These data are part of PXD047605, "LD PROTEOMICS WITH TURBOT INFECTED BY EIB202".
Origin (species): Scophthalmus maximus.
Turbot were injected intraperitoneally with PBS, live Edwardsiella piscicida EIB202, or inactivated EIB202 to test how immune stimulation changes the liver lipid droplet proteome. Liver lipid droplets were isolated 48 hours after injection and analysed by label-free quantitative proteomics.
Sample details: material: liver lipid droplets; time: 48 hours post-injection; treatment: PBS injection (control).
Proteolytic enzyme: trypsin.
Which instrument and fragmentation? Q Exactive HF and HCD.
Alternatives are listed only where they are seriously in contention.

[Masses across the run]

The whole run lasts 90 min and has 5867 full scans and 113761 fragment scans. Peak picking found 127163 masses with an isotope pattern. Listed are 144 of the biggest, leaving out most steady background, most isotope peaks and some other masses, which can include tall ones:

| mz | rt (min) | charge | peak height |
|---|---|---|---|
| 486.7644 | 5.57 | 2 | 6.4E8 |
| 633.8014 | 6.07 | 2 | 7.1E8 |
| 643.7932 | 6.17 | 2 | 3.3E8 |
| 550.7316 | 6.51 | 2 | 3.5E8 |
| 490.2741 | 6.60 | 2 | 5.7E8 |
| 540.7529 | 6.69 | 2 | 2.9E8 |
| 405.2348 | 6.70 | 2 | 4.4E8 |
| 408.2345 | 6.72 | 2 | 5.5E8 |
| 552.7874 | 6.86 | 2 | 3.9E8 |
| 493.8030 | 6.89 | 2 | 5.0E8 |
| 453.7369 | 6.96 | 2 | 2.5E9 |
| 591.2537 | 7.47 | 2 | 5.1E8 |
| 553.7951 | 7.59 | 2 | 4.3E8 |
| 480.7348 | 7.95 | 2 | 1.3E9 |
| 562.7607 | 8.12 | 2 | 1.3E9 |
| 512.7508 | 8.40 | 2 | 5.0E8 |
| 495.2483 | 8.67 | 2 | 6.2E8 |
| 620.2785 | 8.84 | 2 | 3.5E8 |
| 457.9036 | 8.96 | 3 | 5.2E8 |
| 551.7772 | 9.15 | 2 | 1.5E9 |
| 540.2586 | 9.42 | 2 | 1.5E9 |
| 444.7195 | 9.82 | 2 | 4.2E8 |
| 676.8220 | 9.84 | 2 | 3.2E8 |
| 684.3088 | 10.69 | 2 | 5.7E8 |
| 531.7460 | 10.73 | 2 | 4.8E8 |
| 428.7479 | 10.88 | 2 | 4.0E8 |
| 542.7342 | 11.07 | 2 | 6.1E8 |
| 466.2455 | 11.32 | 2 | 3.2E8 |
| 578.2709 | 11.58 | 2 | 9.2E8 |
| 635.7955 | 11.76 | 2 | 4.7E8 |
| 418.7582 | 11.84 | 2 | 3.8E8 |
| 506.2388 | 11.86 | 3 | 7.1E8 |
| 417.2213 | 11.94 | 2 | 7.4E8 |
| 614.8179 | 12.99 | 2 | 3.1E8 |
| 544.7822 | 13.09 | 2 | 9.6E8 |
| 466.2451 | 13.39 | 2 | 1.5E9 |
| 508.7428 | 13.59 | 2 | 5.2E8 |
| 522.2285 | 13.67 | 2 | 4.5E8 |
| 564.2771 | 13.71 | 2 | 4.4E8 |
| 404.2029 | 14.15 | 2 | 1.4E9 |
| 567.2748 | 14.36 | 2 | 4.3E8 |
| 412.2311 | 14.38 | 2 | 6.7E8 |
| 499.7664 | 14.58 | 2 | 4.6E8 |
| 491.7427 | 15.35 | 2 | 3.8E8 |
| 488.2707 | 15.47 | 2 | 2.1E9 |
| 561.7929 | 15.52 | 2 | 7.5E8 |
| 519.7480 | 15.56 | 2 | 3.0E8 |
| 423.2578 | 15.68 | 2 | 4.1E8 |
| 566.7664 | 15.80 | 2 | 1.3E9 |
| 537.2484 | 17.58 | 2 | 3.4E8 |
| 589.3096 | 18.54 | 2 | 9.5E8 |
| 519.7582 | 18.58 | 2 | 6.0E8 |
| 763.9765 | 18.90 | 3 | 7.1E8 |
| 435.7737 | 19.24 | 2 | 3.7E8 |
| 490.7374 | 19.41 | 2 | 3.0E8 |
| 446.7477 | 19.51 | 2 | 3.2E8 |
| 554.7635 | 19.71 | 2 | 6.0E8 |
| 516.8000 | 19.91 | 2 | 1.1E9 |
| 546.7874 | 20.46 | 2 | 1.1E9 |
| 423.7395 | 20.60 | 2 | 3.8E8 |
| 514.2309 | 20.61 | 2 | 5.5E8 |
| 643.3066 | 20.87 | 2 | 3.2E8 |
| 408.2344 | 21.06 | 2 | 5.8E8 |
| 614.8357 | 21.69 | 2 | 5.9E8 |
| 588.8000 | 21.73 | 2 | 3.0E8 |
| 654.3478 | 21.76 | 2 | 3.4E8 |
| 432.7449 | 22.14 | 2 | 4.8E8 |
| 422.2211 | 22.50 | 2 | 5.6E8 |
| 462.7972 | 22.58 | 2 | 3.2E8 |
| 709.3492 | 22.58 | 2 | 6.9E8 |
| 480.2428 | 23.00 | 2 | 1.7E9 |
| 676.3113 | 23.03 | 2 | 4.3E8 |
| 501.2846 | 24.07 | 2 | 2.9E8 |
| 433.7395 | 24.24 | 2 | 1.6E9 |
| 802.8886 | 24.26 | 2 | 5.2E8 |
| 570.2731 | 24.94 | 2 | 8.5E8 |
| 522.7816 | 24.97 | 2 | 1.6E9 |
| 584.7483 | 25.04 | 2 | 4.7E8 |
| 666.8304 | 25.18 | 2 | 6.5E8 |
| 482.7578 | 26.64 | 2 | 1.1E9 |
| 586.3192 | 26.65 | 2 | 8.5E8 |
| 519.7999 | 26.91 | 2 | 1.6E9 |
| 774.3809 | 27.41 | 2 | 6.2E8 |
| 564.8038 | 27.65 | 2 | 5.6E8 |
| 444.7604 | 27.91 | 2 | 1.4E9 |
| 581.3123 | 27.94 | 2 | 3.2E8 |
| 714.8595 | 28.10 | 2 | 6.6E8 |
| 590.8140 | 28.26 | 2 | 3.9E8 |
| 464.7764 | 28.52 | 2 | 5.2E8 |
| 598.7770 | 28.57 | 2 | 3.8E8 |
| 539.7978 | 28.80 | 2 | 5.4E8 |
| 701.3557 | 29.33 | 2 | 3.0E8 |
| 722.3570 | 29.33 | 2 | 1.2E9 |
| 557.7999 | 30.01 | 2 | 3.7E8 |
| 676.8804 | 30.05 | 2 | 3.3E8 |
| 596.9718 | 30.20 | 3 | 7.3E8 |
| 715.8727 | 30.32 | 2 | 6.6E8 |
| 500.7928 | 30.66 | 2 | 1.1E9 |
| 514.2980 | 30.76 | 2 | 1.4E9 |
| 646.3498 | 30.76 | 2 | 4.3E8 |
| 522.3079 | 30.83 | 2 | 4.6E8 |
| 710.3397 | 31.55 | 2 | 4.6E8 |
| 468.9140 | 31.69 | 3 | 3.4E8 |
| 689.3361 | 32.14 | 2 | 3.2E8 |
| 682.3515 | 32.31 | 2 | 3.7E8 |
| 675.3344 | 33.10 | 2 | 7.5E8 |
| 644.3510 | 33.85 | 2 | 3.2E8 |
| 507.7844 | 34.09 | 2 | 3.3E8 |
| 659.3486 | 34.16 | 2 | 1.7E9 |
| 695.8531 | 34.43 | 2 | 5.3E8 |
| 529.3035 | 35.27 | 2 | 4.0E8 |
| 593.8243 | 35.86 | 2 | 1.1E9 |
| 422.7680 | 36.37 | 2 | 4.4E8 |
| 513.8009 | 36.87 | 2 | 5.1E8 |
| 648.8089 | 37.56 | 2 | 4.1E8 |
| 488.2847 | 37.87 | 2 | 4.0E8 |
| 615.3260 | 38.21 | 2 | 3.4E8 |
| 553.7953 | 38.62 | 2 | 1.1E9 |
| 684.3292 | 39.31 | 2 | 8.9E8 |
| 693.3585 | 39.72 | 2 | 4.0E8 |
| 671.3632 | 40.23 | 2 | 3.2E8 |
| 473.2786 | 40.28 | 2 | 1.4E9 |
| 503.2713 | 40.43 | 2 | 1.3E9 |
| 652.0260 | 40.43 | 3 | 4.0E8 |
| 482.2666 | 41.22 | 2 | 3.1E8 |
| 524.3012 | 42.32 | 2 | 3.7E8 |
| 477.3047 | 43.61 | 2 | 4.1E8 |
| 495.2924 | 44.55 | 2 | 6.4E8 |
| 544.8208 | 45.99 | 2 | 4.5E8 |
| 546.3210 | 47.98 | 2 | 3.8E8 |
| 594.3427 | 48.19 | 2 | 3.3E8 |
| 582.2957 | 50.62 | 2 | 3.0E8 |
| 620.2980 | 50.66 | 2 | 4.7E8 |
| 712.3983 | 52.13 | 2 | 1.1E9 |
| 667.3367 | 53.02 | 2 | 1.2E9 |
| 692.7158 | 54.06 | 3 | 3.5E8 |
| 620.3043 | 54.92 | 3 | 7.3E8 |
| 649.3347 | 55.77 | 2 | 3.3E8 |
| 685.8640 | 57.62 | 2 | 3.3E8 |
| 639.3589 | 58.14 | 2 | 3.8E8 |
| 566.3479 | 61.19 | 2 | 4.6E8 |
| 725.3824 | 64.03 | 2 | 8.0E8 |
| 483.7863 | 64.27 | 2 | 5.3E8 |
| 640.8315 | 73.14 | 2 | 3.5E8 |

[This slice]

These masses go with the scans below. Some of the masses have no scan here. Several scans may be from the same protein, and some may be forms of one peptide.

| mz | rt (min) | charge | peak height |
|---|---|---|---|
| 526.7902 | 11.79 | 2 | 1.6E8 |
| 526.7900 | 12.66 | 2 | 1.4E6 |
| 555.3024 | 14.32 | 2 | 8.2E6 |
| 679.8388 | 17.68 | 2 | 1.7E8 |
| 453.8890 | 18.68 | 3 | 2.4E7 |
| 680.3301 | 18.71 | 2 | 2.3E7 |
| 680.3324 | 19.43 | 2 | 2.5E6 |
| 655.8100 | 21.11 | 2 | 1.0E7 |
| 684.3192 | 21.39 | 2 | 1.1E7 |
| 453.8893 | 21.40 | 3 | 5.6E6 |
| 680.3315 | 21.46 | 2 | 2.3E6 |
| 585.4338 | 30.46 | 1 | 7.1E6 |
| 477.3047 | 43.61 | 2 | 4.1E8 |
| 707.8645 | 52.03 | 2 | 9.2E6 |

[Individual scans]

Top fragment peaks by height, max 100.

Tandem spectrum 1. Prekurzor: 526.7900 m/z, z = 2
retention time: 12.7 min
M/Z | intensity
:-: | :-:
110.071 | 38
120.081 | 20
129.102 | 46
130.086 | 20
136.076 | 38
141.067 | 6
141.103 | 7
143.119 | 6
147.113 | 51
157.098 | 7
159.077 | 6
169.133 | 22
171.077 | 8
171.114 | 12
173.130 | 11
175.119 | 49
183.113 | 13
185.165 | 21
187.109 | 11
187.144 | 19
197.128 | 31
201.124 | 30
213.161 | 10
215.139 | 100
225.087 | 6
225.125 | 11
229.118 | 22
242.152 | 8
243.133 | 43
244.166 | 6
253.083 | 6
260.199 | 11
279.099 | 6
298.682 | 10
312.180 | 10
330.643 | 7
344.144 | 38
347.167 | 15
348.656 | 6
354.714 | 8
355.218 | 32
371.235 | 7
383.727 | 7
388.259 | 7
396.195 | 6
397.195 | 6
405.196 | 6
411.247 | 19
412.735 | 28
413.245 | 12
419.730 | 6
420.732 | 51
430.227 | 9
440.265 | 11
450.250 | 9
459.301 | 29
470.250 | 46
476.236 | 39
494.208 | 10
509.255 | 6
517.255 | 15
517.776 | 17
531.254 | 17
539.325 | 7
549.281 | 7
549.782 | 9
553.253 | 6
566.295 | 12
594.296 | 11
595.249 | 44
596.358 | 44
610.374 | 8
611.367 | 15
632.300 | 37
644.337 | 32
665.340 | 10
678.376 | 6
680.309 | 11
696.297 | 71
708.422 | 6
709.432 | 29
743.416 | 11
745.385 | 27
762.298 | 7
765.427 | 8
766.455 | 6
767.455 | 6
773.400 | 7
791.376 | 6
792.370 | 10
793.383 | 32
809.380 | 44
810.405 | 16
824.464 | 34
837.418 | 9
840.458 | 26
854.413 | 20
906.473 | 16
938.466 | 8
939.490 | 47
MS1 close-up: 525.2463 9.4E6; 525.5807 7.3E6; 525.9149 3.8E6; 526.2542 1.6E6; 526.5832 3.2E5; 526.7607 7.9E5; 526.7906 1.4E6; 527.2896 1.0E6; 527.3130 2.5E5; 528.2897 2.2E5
Assignment: LDDLHAQIK
How sure: near certain
Peak identities: 147.11 y1+, 939.49 y8+, 129.10 y1-H2O+, 470.25 y8++, 596.36 y5+, 110.07 immonium H, 344.14 b3+, 824.46 y7+, 793.38 b7+, 355.22 y6++, 201.12 a2+, 459.30 y4+, 709.43 y6+, 412.74 y7++, 229.12 b2+, 130.09 y1-NH3+, 517.78 parent-H2O++, 906.47 b8+, 566.30 a5+, 260.20 y2+, 594.30 b5+, 298.68 y5++, 450.25 int(LHAQ), 388.26 y3+, 371.24 y3-NH3+, 397.20 b7++
Further peaks fit a co-eluting peptide: ELLTTM(ox)GDR/2 at m/z 526.26, with 175.12 y1+, 243.13 b2+, 347.17 y3+, 595.25 y5+, 696.30 y6+, 809.38 y7+

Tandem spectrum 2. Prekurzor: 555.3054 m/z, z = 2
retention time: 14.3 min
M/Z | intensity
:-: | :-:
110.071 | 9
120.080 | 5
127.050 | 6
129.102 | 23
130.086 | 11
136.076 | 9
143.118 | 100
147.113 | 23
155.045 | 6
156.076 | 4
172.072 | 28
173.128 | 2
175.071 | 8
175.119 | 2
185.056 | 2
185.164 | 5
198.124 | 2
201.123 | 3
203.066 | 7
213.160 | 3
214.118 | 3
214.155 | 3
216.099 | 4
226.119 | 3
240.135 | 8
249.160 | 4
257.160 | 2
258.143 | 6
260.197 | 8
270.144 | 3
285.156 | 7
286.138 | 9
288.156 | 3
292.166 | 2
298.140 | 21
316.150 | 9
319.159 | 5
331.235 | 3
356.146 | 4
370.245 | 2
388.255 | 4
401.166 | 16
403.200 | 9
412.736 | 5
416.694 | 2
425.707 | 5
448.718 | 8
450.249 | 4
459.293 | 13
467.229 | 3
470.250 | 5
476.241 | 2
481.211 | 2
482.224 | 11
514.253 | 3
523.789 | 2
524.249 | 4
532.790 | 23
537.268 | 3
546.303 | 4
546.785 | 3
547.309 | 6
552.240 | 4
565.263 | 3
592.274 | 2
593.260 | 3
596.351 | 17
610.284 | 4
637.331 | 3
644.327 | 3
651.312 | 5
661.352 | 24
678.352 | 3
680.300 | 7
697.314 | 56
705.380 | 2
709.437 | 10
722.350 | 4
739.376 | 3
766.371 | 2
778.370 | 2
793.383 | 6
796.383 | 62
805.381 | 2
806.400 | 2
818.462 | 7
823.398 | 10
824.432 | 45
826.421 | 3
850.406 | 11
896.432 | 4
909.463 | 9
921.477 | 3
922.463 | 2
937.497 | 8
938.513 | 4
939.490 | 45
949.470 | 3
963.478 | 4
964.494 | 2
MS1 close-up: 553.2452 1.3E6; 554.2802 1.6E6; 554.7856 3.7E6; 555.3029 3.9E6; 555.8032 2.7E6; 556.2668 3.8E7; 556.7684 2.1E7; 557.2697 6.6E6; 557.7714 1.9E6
Relative to scan 1, this peptide measures about 57.03 Da heavier. Recurring here: scan 1's y2+, y3+, y4+, y5+, y6+, y7++, y8+ and y8++. Shifted by that mass, divided by the ion's charge: scan 1's b3+ to 401.17, b5+ to 651.31, b7+ to 850.41, b7++ to 425.71.
Assignment: (cam)-LDDLHAQIK
How sure: likely
Peak identities: 143.12 a1+, 939.49 y8+, 147.11 y1+, 129.10 y1-H2O+, 596.35 y5+, 401.17 b3+, 459.29 y4+, 850.41 b7+, 130.09 y1-NH3+, 709.44 y6+, 286.14 b2+, 110.07 immonium H, 260.20 y2+, 258.14 a2+, 470.25 y8++, 425.71 b7++, 412.74 y7++, 651.31 b5+, 388.26 y3+, 722.35 b6+, 450.25 int(LHAQ), 546.30 parent-H2O++, 514.25 b4+, 921.48 y8-H2O+, 546.79 parent-NH3++, 922.46 y8-NH3+, 370.25 y3-H2O+

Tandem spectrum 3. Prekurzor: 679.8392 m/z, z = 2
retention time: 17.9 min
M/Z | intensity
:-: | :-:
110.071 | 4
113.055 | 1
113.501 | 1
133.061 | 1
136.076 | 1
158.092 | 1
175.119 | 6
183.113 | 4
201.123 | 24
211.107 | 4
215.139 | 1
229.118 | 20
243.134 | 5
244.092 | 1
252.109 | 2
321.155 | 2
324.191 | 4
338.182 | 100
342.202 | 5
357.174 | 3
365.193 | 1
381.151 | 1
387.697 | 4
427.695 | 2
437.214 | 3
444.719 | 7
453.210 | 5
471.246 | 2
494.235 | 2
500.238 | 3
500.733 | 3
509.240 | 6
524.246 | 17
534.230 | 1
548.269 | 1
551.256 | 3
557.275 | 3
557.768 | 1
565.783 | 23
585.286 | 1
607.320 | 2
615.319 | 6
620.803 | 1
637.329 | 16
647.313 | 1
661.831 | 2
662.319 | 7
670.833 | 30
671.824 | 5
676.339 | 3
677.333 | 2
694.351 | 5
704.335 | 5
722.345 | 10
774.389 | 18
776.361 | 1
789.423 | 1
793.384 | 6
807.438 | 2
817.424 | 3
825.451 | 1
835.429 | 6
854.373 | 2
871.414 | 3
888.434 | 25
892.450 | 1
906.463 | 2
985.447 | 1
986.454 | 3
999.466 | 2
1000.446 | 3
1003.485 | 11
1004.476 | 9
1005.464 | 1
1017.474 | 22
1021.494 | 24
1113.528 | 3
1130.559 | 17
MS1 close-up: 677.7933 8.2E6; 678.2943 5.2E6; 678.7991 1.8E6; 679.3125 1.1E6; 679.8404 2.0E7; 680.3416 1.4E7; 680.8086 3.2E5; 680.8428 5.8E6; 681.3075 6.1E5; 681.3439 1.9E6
Assignment: EVLENHIADYR
How sure: near certain
Peak identities: 338.18 y2+, 670.83 parent-H2O++, 888.43 y7+, 201.12 a2+, 1021.49 b9+, 565.78 y9++, 1017.47 y8+, 229.12 b2+, 774.39 y6+, 1130.56 y9+, 524.25 y4+, 637.33 y5+, 1003.49 b9-H2O+, 722.35 b6+, 1004.48 b9-NH3+, 444.72 y7++, 835.43 b7+, 175.12 y1+, 615.32 y10++, 509.24 y8++, 704.34 b6-H2O+, 342.20 b3+, 243.13 int(LE), 453.21 y3+, 694.35 a6+, 211.11 b2-H2O+, 324.19 b3-H2O+, 110.07 immonium H, 387.70 y6++, 557.28 y9-NH3++, 437.21 int(HIAD), 817.42 b7-H2O+, 500.24 y8-H2O++, 357.17 int(LEN), 1113.53 y9-NH3+, 1000.45 y8-NH3+, 321.16 y2-NH3+, 471.25 b4+, 999.47 y8-H2O+, 906.46 b8+, 494.24 int(LENH), 807.44 a7+, 252.11 int(NH), 585.29 b5+, 244.09 int(EN), 215.14 int(LE-CO), 381.15 int(ENH), 158.09 y1-NH3+, 365.19 int(NHI), 136.08 immonium Y

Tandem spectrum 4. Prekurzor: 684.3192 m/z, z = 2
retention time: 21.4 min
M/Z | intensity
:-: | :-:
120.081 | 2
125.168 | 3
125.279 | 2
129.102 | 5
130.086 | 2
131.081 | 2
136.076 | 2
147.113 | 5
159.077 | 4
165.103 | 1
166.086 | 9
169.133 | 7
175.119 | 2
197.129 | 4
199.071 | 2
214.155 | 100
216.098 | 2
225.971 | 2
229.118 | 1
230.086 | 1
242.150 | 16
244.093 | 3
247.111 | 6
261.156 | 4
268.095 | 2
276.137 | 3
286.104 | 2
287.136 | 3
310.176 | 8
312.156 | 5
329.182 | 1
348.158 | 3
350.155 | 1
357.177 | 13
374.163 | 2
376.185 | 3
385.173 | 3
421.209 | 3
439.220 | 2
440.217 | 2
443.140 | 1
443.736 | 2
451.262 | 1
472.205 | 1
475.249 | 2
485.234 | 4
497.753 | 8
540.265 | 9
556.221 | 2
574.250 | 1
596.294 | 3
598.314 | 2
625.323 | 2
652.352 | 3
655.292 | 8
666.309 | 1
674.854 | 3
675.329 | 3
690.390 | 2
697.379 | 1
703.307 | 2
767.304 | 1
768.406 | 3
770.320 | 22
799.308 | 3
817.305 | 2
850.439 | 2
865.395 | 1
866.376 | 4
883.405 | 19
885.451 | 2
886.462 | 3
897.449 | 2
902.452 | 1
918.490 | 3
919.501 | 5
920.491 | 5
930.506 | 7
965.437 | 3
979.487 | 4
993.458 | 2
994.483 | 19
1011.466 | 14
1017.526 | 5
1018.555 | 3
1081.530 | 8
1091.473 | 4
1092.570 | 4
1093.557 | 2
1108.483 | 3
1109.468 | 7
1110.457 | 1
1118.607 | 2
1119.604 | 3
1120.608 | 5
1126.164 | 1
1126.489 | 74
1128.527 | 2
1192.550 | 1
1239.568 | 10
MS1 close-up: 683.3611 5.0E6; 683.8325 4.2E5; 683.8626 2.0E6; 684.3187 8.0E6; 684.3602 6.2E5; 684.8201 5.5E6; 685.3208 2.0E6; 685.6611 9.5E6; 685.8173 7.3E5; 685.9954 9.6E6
Assignment: (cam)-ALDQLDDTEYK
How sure: likely
Peak identities: 214.16 a2+, 1126.49 y9+, 770.32 y6+, 883.41 y7+, 242.15 b2+, 1011.47 y8+, 357.18 b3+, 1239.57 y10+, 540.27 y4+, 310.18 y2+, 655.29 y5+, 1109.47 y9-NH3+, 147.11 y1+, 129.10 y1-H2O+, 485.23 b4+, 866.38 y7-NH3+, 244.09 int(DQ), 1108.48 y9-H2O+, 421.21 y3-H2O+, 216.10 int(DQ-CO), 993.46 y8-H2O+, 439.22 y3+, 130.09 y1-NH3+, 598.31 b5+, 136.08 immonium Y, 472.21 int(DQLD), 229.12 int(LD), 865.40 y7-H2O+, 329.18 a3+

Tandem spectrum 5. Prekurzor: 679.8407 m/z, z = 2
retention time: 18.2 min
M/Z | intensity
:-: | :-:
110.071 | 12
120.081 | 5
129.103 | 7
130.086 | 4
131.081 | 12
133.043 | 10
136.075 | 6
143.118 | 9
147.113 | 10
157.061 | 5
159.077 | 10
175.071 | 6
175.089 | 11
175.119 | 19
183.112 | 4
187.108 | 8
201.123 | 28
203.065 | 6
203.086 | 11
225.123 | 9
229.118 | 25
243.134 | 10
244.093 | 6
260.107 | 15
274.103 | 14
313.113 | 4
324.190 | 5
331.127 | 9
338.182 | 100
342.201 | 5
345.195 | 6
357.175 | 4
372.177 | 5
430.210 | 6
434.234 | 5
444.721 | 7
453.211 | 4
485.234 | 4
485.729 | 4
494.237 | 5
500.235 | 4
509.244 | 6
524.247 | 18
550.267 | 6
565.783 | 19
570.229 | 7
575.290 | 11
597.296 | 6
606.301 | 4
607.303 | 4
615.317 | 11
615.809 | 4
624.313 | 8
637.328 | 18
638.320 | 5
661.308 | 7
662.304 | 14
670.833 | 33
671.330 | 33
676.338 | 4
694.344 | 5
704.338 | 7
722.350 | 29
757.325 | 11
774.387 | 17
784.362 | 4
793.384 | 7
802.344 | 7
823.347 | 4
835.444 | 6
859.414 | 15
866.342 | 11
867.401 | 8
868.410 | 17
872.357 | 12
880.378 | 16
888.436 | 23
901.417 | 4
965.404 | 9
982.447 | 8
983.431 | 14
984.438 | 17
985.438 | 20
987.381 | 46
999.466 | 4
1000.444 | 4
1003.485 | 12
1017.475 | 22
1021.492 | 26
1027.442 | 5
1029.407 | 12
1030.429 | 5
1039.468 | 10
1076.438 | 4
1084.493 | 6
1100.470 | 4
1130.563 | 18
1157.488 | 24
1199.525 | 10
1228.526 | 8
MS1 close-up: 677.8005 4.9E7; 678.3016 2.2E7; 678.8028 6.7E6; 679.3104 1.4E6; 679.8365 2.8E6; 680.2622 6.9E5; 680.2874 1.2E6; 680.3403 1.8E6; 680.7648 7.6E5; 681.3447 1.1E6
The same precursor as scan 3 and at about the same time. Recurring here: scan 3's y6+, y7+, y7++, y8+, y8++, y9+, y9++ and y10++.
Assignment: EVLENHIADYR
How sure: near certain
Peak identities: 338.18 y2+, 671.33 parent-NH3++, 670.83 parent-H2O++, 722.35 b6+, 201.12 a2+, 1021.49 b9+, 229.12 b2+, 888.44 y7+, 1017.48 y8+, 175.12 y1+, 565.78 y9++, 637.33 y5+, 1130.56 y9+, 524.25 y4+, 774.39 y6+, 1003.49 b9-H2O+, 110.07 immonium H, 615.32 y10++, 243.13 int(LE), 225.12 int(LE-H2O), 444.72 y7++, 704.34 b6-H2O+, 136.08 immonium Y, 509.24 y8++, 835.44 b7+, 244.09 int(EN), 324.19 b3-H2O+, 342.20 b3+, 494.24 int(LENH), 500.24 y8-H2O++, 999.47 y8-H2O+, 453.21 y3+, 357.18 int(LEN), 1000.44 y8-NH3+, 606.30 y10-H2O++

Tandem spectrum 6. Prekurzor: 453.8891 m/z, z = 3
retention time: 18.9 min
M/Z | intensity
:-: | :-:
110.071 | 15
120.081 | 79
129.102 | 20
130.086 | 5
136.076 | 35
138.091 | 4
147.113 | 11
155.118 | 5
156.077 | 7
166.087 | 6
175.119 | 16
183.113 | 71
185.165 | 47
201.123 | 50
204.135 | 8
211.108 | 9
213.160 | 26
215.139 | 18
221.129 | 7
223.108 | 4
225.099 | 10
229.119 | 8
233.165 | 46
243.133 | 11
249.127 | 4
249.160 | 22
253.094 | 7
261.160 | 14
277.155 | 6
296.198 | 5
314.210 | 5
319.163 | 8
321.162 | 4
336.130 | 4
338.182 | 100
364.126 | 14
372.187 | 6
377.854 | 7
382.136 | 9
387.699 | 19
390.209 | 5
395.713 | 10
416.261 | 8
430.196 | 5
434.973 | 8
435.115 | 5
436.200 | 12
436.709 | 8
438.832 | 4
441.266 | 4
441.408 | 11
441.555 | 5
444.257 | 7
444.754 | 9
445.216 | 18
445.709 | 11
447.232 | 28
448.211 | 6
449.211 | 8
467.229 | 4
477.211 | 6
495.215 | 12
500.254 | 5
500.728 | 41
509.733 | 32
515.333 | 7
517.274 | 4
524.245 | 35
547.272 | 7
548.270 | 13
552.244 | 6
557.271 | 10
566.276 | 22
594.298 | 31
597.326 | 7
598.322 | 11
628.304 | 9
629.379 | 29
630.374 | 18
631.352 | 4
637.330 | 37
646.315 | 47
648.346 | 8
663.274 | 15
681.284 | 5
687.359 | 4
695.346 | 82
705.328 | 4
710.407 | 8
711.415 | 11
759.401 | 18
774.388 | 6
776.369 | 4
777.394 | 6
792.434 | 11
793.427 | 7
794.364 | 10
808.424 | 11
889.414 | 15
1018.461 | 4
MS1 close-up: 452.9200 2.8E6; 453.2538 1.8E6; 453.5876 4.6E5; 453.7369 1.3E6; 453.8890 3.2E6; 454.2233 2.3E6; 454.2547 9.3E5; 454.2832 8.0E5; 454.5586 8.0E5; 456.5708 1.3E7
Relative to scan 5, this peptide measures about 0.98 Da heavier. Recurring here: scan 5's b2+, y1+, y2+, y4+, y5+ and y6+. Moved by the same mass, divided by the ion's charge: scan 5's y7+ to 889.41, y7++ to 445.22, y8+ to 1018.46, y8++ to 509.73, y9++ to 566.28.
Assignment: EVLEN(deam)HIADYR
How sure: near certain
Peak identities: 338.18 y2+, 201.12 a2+, 500.73 y8-H2O++, 637.33 y5+, 136.08 immonium Y, 524.25 y4+, 509.73 y8++, 566.28 y9++, 387.70 y6++, 445.22 y7++, 175.12 y1+, 889.41 y7+, 110.07 immonium H, 364.13 int(EN(deam)H-H2O), 436.20 y7-H2O++, 557.27 y9-H2O++, 382.14 int(EN(deam)H), 211.11 b2-H2O+, 229.12 b2+, 377.85 y9+++, 448.21 parent-NH3+++, 774.39 y6+, 314.21 a3+, 1018.46 y8+, 705.33 b6-H2O+

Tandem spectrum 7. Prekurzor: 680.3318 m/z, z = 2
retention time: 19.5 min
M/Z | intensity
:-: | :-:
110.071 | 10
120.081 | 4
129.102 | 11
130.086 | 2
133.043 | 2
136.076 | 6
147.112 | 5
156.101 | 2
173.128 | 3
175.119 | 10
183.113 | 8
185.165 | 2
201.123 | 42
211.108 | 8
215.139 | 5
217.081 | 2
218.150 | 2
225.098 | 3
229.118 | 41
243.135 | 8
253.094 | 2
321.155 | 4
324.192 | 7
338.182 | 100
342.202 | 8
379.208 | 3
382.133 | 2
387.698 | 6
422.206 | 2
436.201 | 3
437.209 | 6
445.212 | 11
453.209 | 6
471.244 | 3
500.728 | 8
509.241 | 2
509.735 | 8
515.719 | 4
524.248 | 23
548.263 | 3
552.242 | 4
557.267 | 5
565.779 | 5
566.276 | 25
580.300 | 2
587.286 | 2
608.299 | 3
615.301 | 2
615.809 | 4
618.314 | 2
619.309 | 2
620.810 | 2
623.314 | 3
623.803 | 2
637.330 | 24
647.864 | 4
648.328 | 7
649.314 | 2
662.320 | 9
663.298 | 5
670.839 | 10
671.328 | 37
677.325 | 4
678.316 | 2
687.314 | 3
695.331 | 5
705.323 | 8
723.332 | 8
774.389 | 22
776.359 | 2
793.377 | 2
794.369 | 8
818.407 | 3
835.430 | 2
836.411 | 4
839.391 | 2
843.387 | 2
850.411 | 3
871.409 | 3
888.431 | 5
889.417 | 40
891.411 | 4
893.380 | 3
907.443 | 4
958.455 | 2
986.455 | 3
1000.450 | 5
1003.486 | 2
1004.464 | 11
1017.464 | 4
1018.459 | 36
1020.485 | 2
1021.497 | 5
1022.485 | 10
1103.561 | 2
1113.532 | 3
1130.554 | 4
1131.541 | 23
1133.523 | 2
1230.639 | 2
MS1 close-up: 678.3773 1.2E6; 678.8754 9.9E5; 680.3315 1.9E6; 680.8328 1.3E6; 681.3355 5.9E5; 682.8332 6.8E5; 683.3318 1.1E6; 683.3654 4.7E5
The same neutral mass as scan 6, at another charge. Shared peaks include scan 6's y5+, y6+, y6++, y7+, y7++, y8+, y8++ and y9++.
Assignment: EVLEN(deam)HIADYR
How sure: near certain
Peak identities: 338.18 y2+, 201.12 a2+, 229.12 b2+, 889.42 y7+, 671.33 parent-H2O++, 1018.46 y8+, 566.28 y9++, 637.33 y5+, 1131.54 y9+, 524.25 y4+, 774.39 y6+, 1004.46 b9-H2O+, 445.21 y7++, 1022.49 b9+, 175.12 y1+, 110.07 immonium H, 705.32 b6-H2O+, 723.33 b6+, 509.74 y8++, 243.14 int(LE), 211.11 b2-H2O+, 500.73 y8-H2O++, 342.20 b3+, 324.19 b3-H2O+, 453.21 y3+, 387.70 y6++, 136.08 immonium Y, 215.14 int(LE-CO), 557.27 y9-H2O++, 1000.45 y8-H2O+, 695.33 a6+, 615.81 y10++, 836.41 b7+, 321.16 y2-NH3+, 225.10 int(N(deam)H-CO), 1113.53 y9-H2O+, 871.41 y7-H2O+, 471.24 b4+, 818.41 b7-H2O+, 253.09 int(N(deam)H), 382.13 int(EN(deam)H)

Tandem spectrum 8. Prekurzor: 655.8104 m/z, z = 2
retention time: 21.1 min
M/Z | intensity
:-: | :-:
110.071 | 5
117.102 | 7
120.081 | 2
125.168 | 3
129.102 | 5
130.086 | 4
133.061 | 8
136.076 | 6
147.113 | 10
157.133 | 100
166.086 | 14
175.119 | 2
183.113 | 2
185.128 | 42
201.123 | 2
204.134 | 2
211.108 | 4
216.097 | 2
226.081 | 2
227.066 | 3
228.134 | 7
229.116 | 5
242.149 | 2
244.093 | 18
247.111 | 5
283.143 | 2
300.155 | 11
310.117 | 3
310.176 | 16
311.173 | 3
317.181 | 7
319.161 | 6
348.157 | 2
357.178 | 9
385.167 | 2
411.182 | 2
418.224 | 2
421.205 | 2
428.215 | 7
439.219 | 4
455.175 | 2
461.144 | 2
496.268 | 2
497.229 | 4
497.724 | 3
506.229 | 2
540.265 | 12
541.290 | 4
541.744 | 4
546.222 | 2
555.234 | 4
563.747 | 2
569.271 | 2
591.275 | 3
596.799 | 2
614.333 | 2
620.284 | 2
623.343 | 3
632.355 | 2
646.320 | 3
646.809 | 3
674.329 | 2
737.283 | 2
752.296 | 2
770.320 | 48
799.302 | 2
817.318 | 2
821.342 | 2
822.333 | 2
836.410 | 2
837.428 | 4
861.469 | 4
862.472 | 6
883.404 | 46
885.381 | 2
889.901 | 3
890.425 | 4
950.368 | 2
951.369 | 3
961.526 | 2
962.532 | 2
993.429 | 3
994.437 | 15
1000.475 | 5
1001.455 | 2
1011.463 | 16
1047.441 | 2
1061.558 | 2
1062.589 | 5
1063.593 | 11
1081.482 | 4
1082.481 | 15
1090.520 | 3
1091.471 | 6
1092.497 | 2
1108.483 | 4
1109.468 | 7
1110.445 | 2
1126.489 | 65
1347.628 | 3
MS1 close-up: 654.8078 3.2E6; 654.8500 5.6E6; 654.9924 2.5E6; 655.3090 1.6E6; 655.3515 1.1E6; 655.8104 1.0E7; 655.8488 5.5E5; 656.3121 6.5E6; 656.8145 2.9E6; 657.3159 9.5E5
Assignment: ALDQLDDTEYK
How sure: near certain
Peak identities: 157.13 a2+, 1126.49 y9+, 770.32 y6+, 883.40 y7+, 185.13 b2+, 244.09 int(DQ), 1011.46 y8+, 310.18 y2+, 994.44 y8-NH3+, 540.27 y4+, 300.16 b3+, 147.11 y1+, 357.18 int(LDQ), 428.22 b4+, 1109.47 y9-NH3+, 136.08 immonium Y, 129.10 y1-H2O+, 497.23 y8-H2O++, 130.09 y1-NH3+, 555.23 y9-NH3++, 439.22 y3+, 1108.48 y9-H2O+, 646.81 parent-H2O++, 497.72 y8-NH3++, 421.21 y3-H2O+, 242.15 int(QL), 216.10 int(DQ-CO), 563.75 y9++

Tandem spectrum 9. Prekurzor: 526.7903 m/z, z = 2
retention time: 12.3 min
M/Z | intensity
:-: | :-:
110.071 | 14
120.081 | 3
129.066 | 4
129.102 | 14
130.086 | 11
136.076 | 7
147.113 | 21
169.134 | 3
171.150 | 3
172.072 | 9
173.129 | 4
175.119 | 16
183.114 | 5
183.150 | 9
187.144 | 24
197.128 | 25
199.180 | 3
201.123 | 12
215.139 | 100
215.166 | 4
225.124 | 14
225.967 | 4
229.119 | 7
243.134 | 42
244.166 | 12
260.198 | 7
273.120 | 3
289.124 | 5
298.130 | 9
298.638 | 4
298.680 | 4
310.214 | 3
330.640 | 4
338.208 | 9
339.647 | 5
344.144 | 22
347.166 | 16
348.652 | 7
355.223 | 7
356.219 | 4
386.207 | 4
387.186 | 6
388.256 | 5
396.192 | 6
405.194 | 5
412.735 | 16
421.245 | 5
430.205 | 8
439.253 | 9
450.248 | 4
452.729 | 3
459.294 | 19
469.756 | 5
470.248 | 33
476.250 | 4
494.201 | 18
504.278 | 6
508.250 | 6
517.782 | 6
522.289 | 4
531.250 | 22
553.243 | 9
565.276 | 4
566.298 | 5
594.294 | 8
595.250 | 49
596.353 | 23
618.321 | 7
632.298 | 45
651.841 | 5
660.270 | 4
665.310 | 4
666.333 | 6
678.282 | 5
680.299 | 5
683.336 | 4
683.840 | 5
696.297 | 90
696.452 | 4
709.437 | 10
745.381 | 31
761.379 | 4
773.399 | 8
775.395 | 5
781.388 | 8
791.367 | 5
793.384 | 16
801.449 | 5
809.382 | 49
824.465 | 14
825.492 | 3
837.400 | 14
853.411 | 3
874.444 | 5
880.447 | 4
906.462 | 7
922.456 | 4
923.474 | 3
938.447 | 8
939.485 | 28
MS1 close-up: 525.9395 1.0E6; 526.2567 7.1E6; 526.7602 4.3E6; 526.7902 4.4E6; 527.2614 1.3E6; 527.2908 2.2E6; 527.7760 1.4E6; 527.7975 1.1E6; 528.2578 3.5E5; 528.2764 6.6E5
The same precursor as scan 1 and at about the same time. Recurring here: that scan's y5+, y5++, y6+, y6++, y7+, y7++, y8+ and y8++.
Assignment: LDDLHAQIK
How sure: near certain
Peak identities: 470.25 y8++, 939.49 y8+, 596.35 y5+, 344.14 b3+, 147.11 y1+, 459.29 y4+, 412.74 y7++, 793.38 b7+, 110.07 immonium H, 129.10 y1-H2O+, 824.47 y7+, 201.12 a2+, 130.09 y1-NH3+, 709.44 y6+, 594.29 b5+, 229.12 b2+, 260.20 y2+, 906.46 b8+, 355.22 y6++, 517.78 parent-H2O++, 388.26 y3+, 566.30 a5+, 450.25 int(LHAQ), 922.46 y8-NH3+, 298.68 y5++
Further peaks fit a co-eluting peptide: ELLTTM(ox)GDR/2 at m/z 526.26, with 175.12 y1+, 243.13 b2+, 347.17 y3+, 356.22 b3+, 494.20 y4+, 595.25 y5+, 696.30 y6+, 809.38 y7+

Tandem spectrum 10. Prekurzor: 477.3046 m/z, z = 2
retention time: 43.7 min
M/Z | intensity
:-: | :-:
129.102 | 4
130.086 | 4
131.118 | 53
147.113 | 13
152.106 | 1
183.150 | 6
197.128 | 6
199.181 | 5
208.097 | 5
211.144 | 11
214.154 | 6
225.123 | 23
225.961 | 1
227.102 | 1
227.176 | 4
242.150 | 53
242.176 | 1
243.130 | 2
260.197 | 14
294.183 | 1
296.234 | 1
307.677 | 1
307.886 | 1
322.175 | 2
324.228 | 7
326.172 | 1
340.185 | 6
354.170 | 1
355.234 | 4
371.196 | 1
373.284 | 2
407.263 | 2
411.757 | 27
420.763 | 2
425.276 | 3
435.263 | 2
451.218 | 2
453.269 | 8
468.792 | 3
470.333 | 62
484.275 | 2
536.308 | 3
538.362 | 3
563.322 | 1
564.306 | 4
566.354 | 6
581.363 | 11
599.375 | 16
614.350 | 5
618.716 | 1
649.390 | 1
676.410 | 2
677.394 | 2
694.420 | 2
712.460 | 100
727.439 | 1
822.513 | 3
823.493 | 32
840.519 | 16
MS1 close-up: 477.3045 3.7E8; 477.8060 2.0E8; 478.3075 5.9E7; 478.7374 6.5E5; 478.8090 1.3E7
Assignment: LQLEPIIK
How sure: near certain
Peak identities: 712.46 y6+, 470.33 y4+, 242.15 b2+, 823.49 y7-NH3+, 411.76 y7-H2O++, 225.12 b2-NH3+, 840.52 y7+, 599.38 y5+, 260.20 y2+, 147.11 y1+, 211.14 int(PI), 581.36 y5-H2O+, 453.27 int(LEPI), 324.23 int(PII), 183.15 int(PI-CO), 214.15 a2+, 340.19 int(LEP), 199.18 int(II-CO), 355.23 b3+, 564.31 b5-NH3+, 129.10 y1-H2O+, 130.09 y1-NH3+, 227.18 int(II), 822.51 y7-H2O+, 468.79 parent-NH3++, 484.28 b4+, 420.76 y7++, 373.28 y3+, 694.42 b6+, 676.41 b6-H2O+, 322.18 int(LEP-H2O), 563.32 b5-H2O+, 227.10 int(EP)

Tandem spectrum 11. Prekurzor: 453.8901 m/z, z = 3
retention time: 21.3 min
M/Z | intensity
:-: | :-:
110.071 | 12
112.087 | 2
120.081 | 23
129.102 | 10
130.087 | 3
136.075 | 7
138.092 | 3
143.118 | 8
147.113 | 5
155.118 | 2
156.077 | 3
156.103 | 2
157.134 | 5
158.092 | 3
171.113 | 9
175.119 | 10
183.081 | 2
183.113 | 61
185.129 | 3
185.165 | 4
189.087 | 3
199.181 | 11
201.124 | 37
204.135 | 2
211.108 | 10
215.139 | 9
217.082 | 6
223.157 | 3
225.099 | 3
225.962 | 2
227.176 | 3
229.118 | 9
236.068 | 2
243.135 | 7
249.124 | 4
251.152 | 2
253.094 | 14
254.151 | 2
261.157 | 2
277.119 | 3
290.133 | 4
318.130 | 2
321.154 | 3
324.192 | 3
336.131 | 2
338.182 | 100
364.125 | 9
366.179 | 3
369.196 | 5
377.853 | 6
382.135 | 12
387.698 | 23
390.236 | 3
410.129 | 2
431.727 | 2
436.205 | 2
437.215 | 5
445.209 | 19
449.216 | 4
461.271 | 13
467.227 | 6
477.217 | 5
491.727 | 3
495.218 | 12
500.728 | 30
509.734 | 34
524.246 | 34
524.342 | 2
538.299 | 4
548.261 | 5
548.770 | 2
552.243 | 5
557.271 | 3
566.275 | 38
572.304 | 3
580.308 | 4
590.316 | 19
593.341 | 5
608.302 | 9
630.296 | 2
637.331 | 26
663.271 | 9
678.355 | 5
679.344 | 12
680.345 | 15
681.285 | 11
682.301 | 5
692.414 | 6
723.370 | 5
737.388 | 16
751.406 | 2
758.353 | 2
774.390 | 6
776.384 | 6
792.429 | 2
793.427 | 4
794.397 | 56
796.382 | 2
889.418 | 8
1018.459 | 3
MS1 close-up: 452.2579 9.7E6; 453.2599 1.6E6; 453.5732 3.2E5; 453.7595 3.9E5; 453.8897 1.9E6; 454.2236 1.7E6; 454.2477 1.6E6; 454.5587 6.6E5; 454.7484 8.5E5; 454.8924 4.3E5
The same neutral mass as scan 7, at another charge, but 2 min later. Recurring here: scan 7's y5+, y6+, y6++, y7+, y7++, y8+, y8++ and y9++.
Assignment: EVLEN(deam)HIADYR
How sure: near certain
Peak identities: 338.18 y2+, 566.28 y9++, 201.12 a2+, 524.25 y4+, 509.73 y8++, 500.73 y8-H2O++, 637.33 y5+, 387.70 y6++, 445.21 y7++, 253.09 int(N(deam)H), 110.07 immonium H, 382.14 int(EN(deam)H), 495.22 int(LEN(deam)H), 175.12 y1+, 211.11 b2-H2O+, 215.14 int(LE-CO), 364.13 int(EN(deam)H-H2O), 229.12 b2+, 889.42 y7+, 136.08 immonium Y, 243.14 int(LE), 377.85 y9+++, 774.39 y6+, 437.22 int(N(deam)HIA), 157.13 int(IA-CO), 557.27 y9-H2O++, 185.13 int(IA), 158.09 y1-NH3+, 225.10 int(N(deam)H-CO), 324.19 b3-H2O+, 321.15 y2-NH3+, 223.16 int(HI-CO), 1018.46 y8+, 366.18 int(N(deam)HI), 251.15 int(HI), 436.21 y7-H2O++, 112.09 immonium R-NH3

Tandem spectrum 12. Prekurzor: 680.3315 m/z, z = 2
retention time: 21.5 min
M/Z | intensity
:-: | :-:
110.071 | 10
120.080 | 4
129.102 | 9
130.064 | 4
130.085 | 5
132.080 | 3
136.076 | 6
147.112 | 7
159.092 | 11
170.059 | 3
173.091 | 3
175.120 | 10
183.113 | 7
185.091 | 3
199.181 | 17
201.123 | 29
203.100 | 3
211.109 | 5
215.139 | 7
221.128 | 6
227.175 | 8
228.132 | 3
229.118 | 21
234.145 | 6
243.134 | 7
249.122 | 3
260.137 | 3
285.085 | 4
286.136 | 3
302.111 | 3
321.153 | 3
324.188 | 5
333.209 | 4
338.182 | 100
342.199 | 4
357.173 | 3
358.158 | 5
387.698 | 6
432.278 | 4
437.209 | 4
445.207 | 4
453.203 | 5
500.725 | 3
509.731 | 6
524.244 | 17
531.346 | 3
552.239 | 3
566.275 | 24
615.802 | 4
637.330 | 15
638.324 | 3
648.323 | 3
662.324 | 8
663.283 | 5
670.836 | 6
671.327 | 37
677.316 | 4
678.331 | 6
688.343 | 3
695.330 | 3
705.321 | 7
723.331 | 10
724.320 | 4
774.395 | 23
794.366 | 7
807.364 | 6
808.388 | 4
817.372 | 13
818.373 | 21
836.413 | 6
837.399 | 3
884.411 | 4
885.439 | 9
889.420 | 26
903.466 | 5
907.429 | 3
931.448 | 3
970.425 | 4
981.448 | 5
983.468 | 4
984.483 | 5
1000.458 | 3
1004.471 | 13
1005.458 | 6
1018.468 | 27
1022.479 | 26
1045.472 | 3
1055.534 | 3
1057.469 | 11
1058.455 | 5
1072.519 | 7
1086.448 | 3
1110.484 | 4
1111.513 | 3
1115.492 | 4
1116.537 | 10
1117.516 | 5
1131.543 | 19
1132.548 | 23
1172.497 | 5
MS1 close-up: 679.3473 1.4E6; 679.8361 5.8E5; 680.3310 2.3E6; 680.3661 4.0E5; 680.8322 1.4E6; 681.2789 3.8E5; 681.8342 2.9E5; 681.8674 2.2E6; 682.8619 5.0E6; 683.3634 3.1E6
Same neutral mass as scan 11, at another charge and at about the same time. Recurring here: that scan's y5+, y6+, y6++, y7+, y7++, y8+, y8++ and y9++.
Assignment: EVLEN(deam)HIADYR
How sure: near certain
Peak identities: 338.18 y2+, 671.33 parent-H2O++, 201.12 a2+, 1018.47 y8+, 889.42 y7+, 1022.48 b9+, 566.28 y9++, 774.40 y6+, 1132.55 y9+ isotope, 229.12 b2+, 1131.54 y9+, 524.24 y4+, 637.33 y5+, 1004.47 b9-H2O+, 723.33 b6+, 175.12 y1+, 110.07 immonium H, 705.32 b6-H2O+, 215.14 int(LE-CO), 243.13 int(LE), 836.41 b7+, 509.73 y8++, 1005.46 b9-NH3+, 387.70 y6++, 136.08 immonium Y, 211.11 b2-H2O+, 324.19 b3-H2O+, 358.16 int(LEN(deam)), 453.20 y3+, 445.21 y7++, 615.80 y10++, 342.20 b3+, 1000.46 y8-H2O+, 500.73 y8-H2O++, 321.15 y2-NH3+

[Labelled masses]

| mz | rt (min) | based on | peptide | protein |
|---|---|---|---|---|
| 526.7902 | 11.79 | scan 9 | LDDLHAQIK | Apolipoprotein AI (A0A2U9B5W9) |
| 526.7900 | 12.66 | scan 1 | LDDLHAQIK | Apolipoprotein AI (A0A2U9B5W9) |
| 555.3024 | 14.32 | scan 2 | (cam)-LDDLHAQIK (uncertain) | Apolipoprotein AI (A0A2U9B5W9), if the peptide is right |
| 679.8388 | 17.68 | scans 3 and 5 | EVLENHIADYR | Apolipoprotein AI (A0A2U9B5W9) |
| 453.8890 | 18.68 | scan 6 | EVLEN(deam)HIADYR | Apolipoprotein AI (A0A2U9B5W9) |
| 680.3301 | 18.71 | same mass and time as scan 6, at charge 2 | EVLEN(deam)HIADYR | Apolipoprotein AI (A0A2U9B5W9) |
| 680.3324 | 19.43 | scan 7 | EVLEN(deam)HIADYR | Apolipoprotein AI (A0A2U9B5W9) |
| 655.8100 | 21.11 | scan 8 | ALDQLDDTEYK | Apolipoprotein AI (A0A2U9B5W9) |
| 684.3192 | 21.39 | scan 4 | (cam)-ALDQLDDTEYK (uncertain) | Apolipoprotein AI (A0A2U9B5W9), if the peptide is right |
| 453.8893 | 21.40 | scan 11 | EVLEN(deam)HIADYR | Apolipoprotein AI (A0A2U9B5W9) |
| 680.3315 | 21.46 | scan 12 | EVLEN(deam)HIADYR | Apolipoprotein AI (A0A2U9B5W9) |
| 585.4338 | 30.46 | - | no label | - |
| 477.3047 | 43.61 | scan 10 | LQLEPIIK | Apolipoprotein AI (A0A2U9B5W9) |
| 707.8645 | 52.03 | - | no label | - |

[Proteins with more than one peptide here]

- Scans 1, 3, 5, 6, 7, 8, 9, 10, 11 and 12: 4 peptides of Apolipoprotein AI (F2P81_017461, A0A2U9B5W9). These scans cover residues 50-60, 70-78 and 126-144 of its 263 residues. Scans 2 and 4 may belong here too.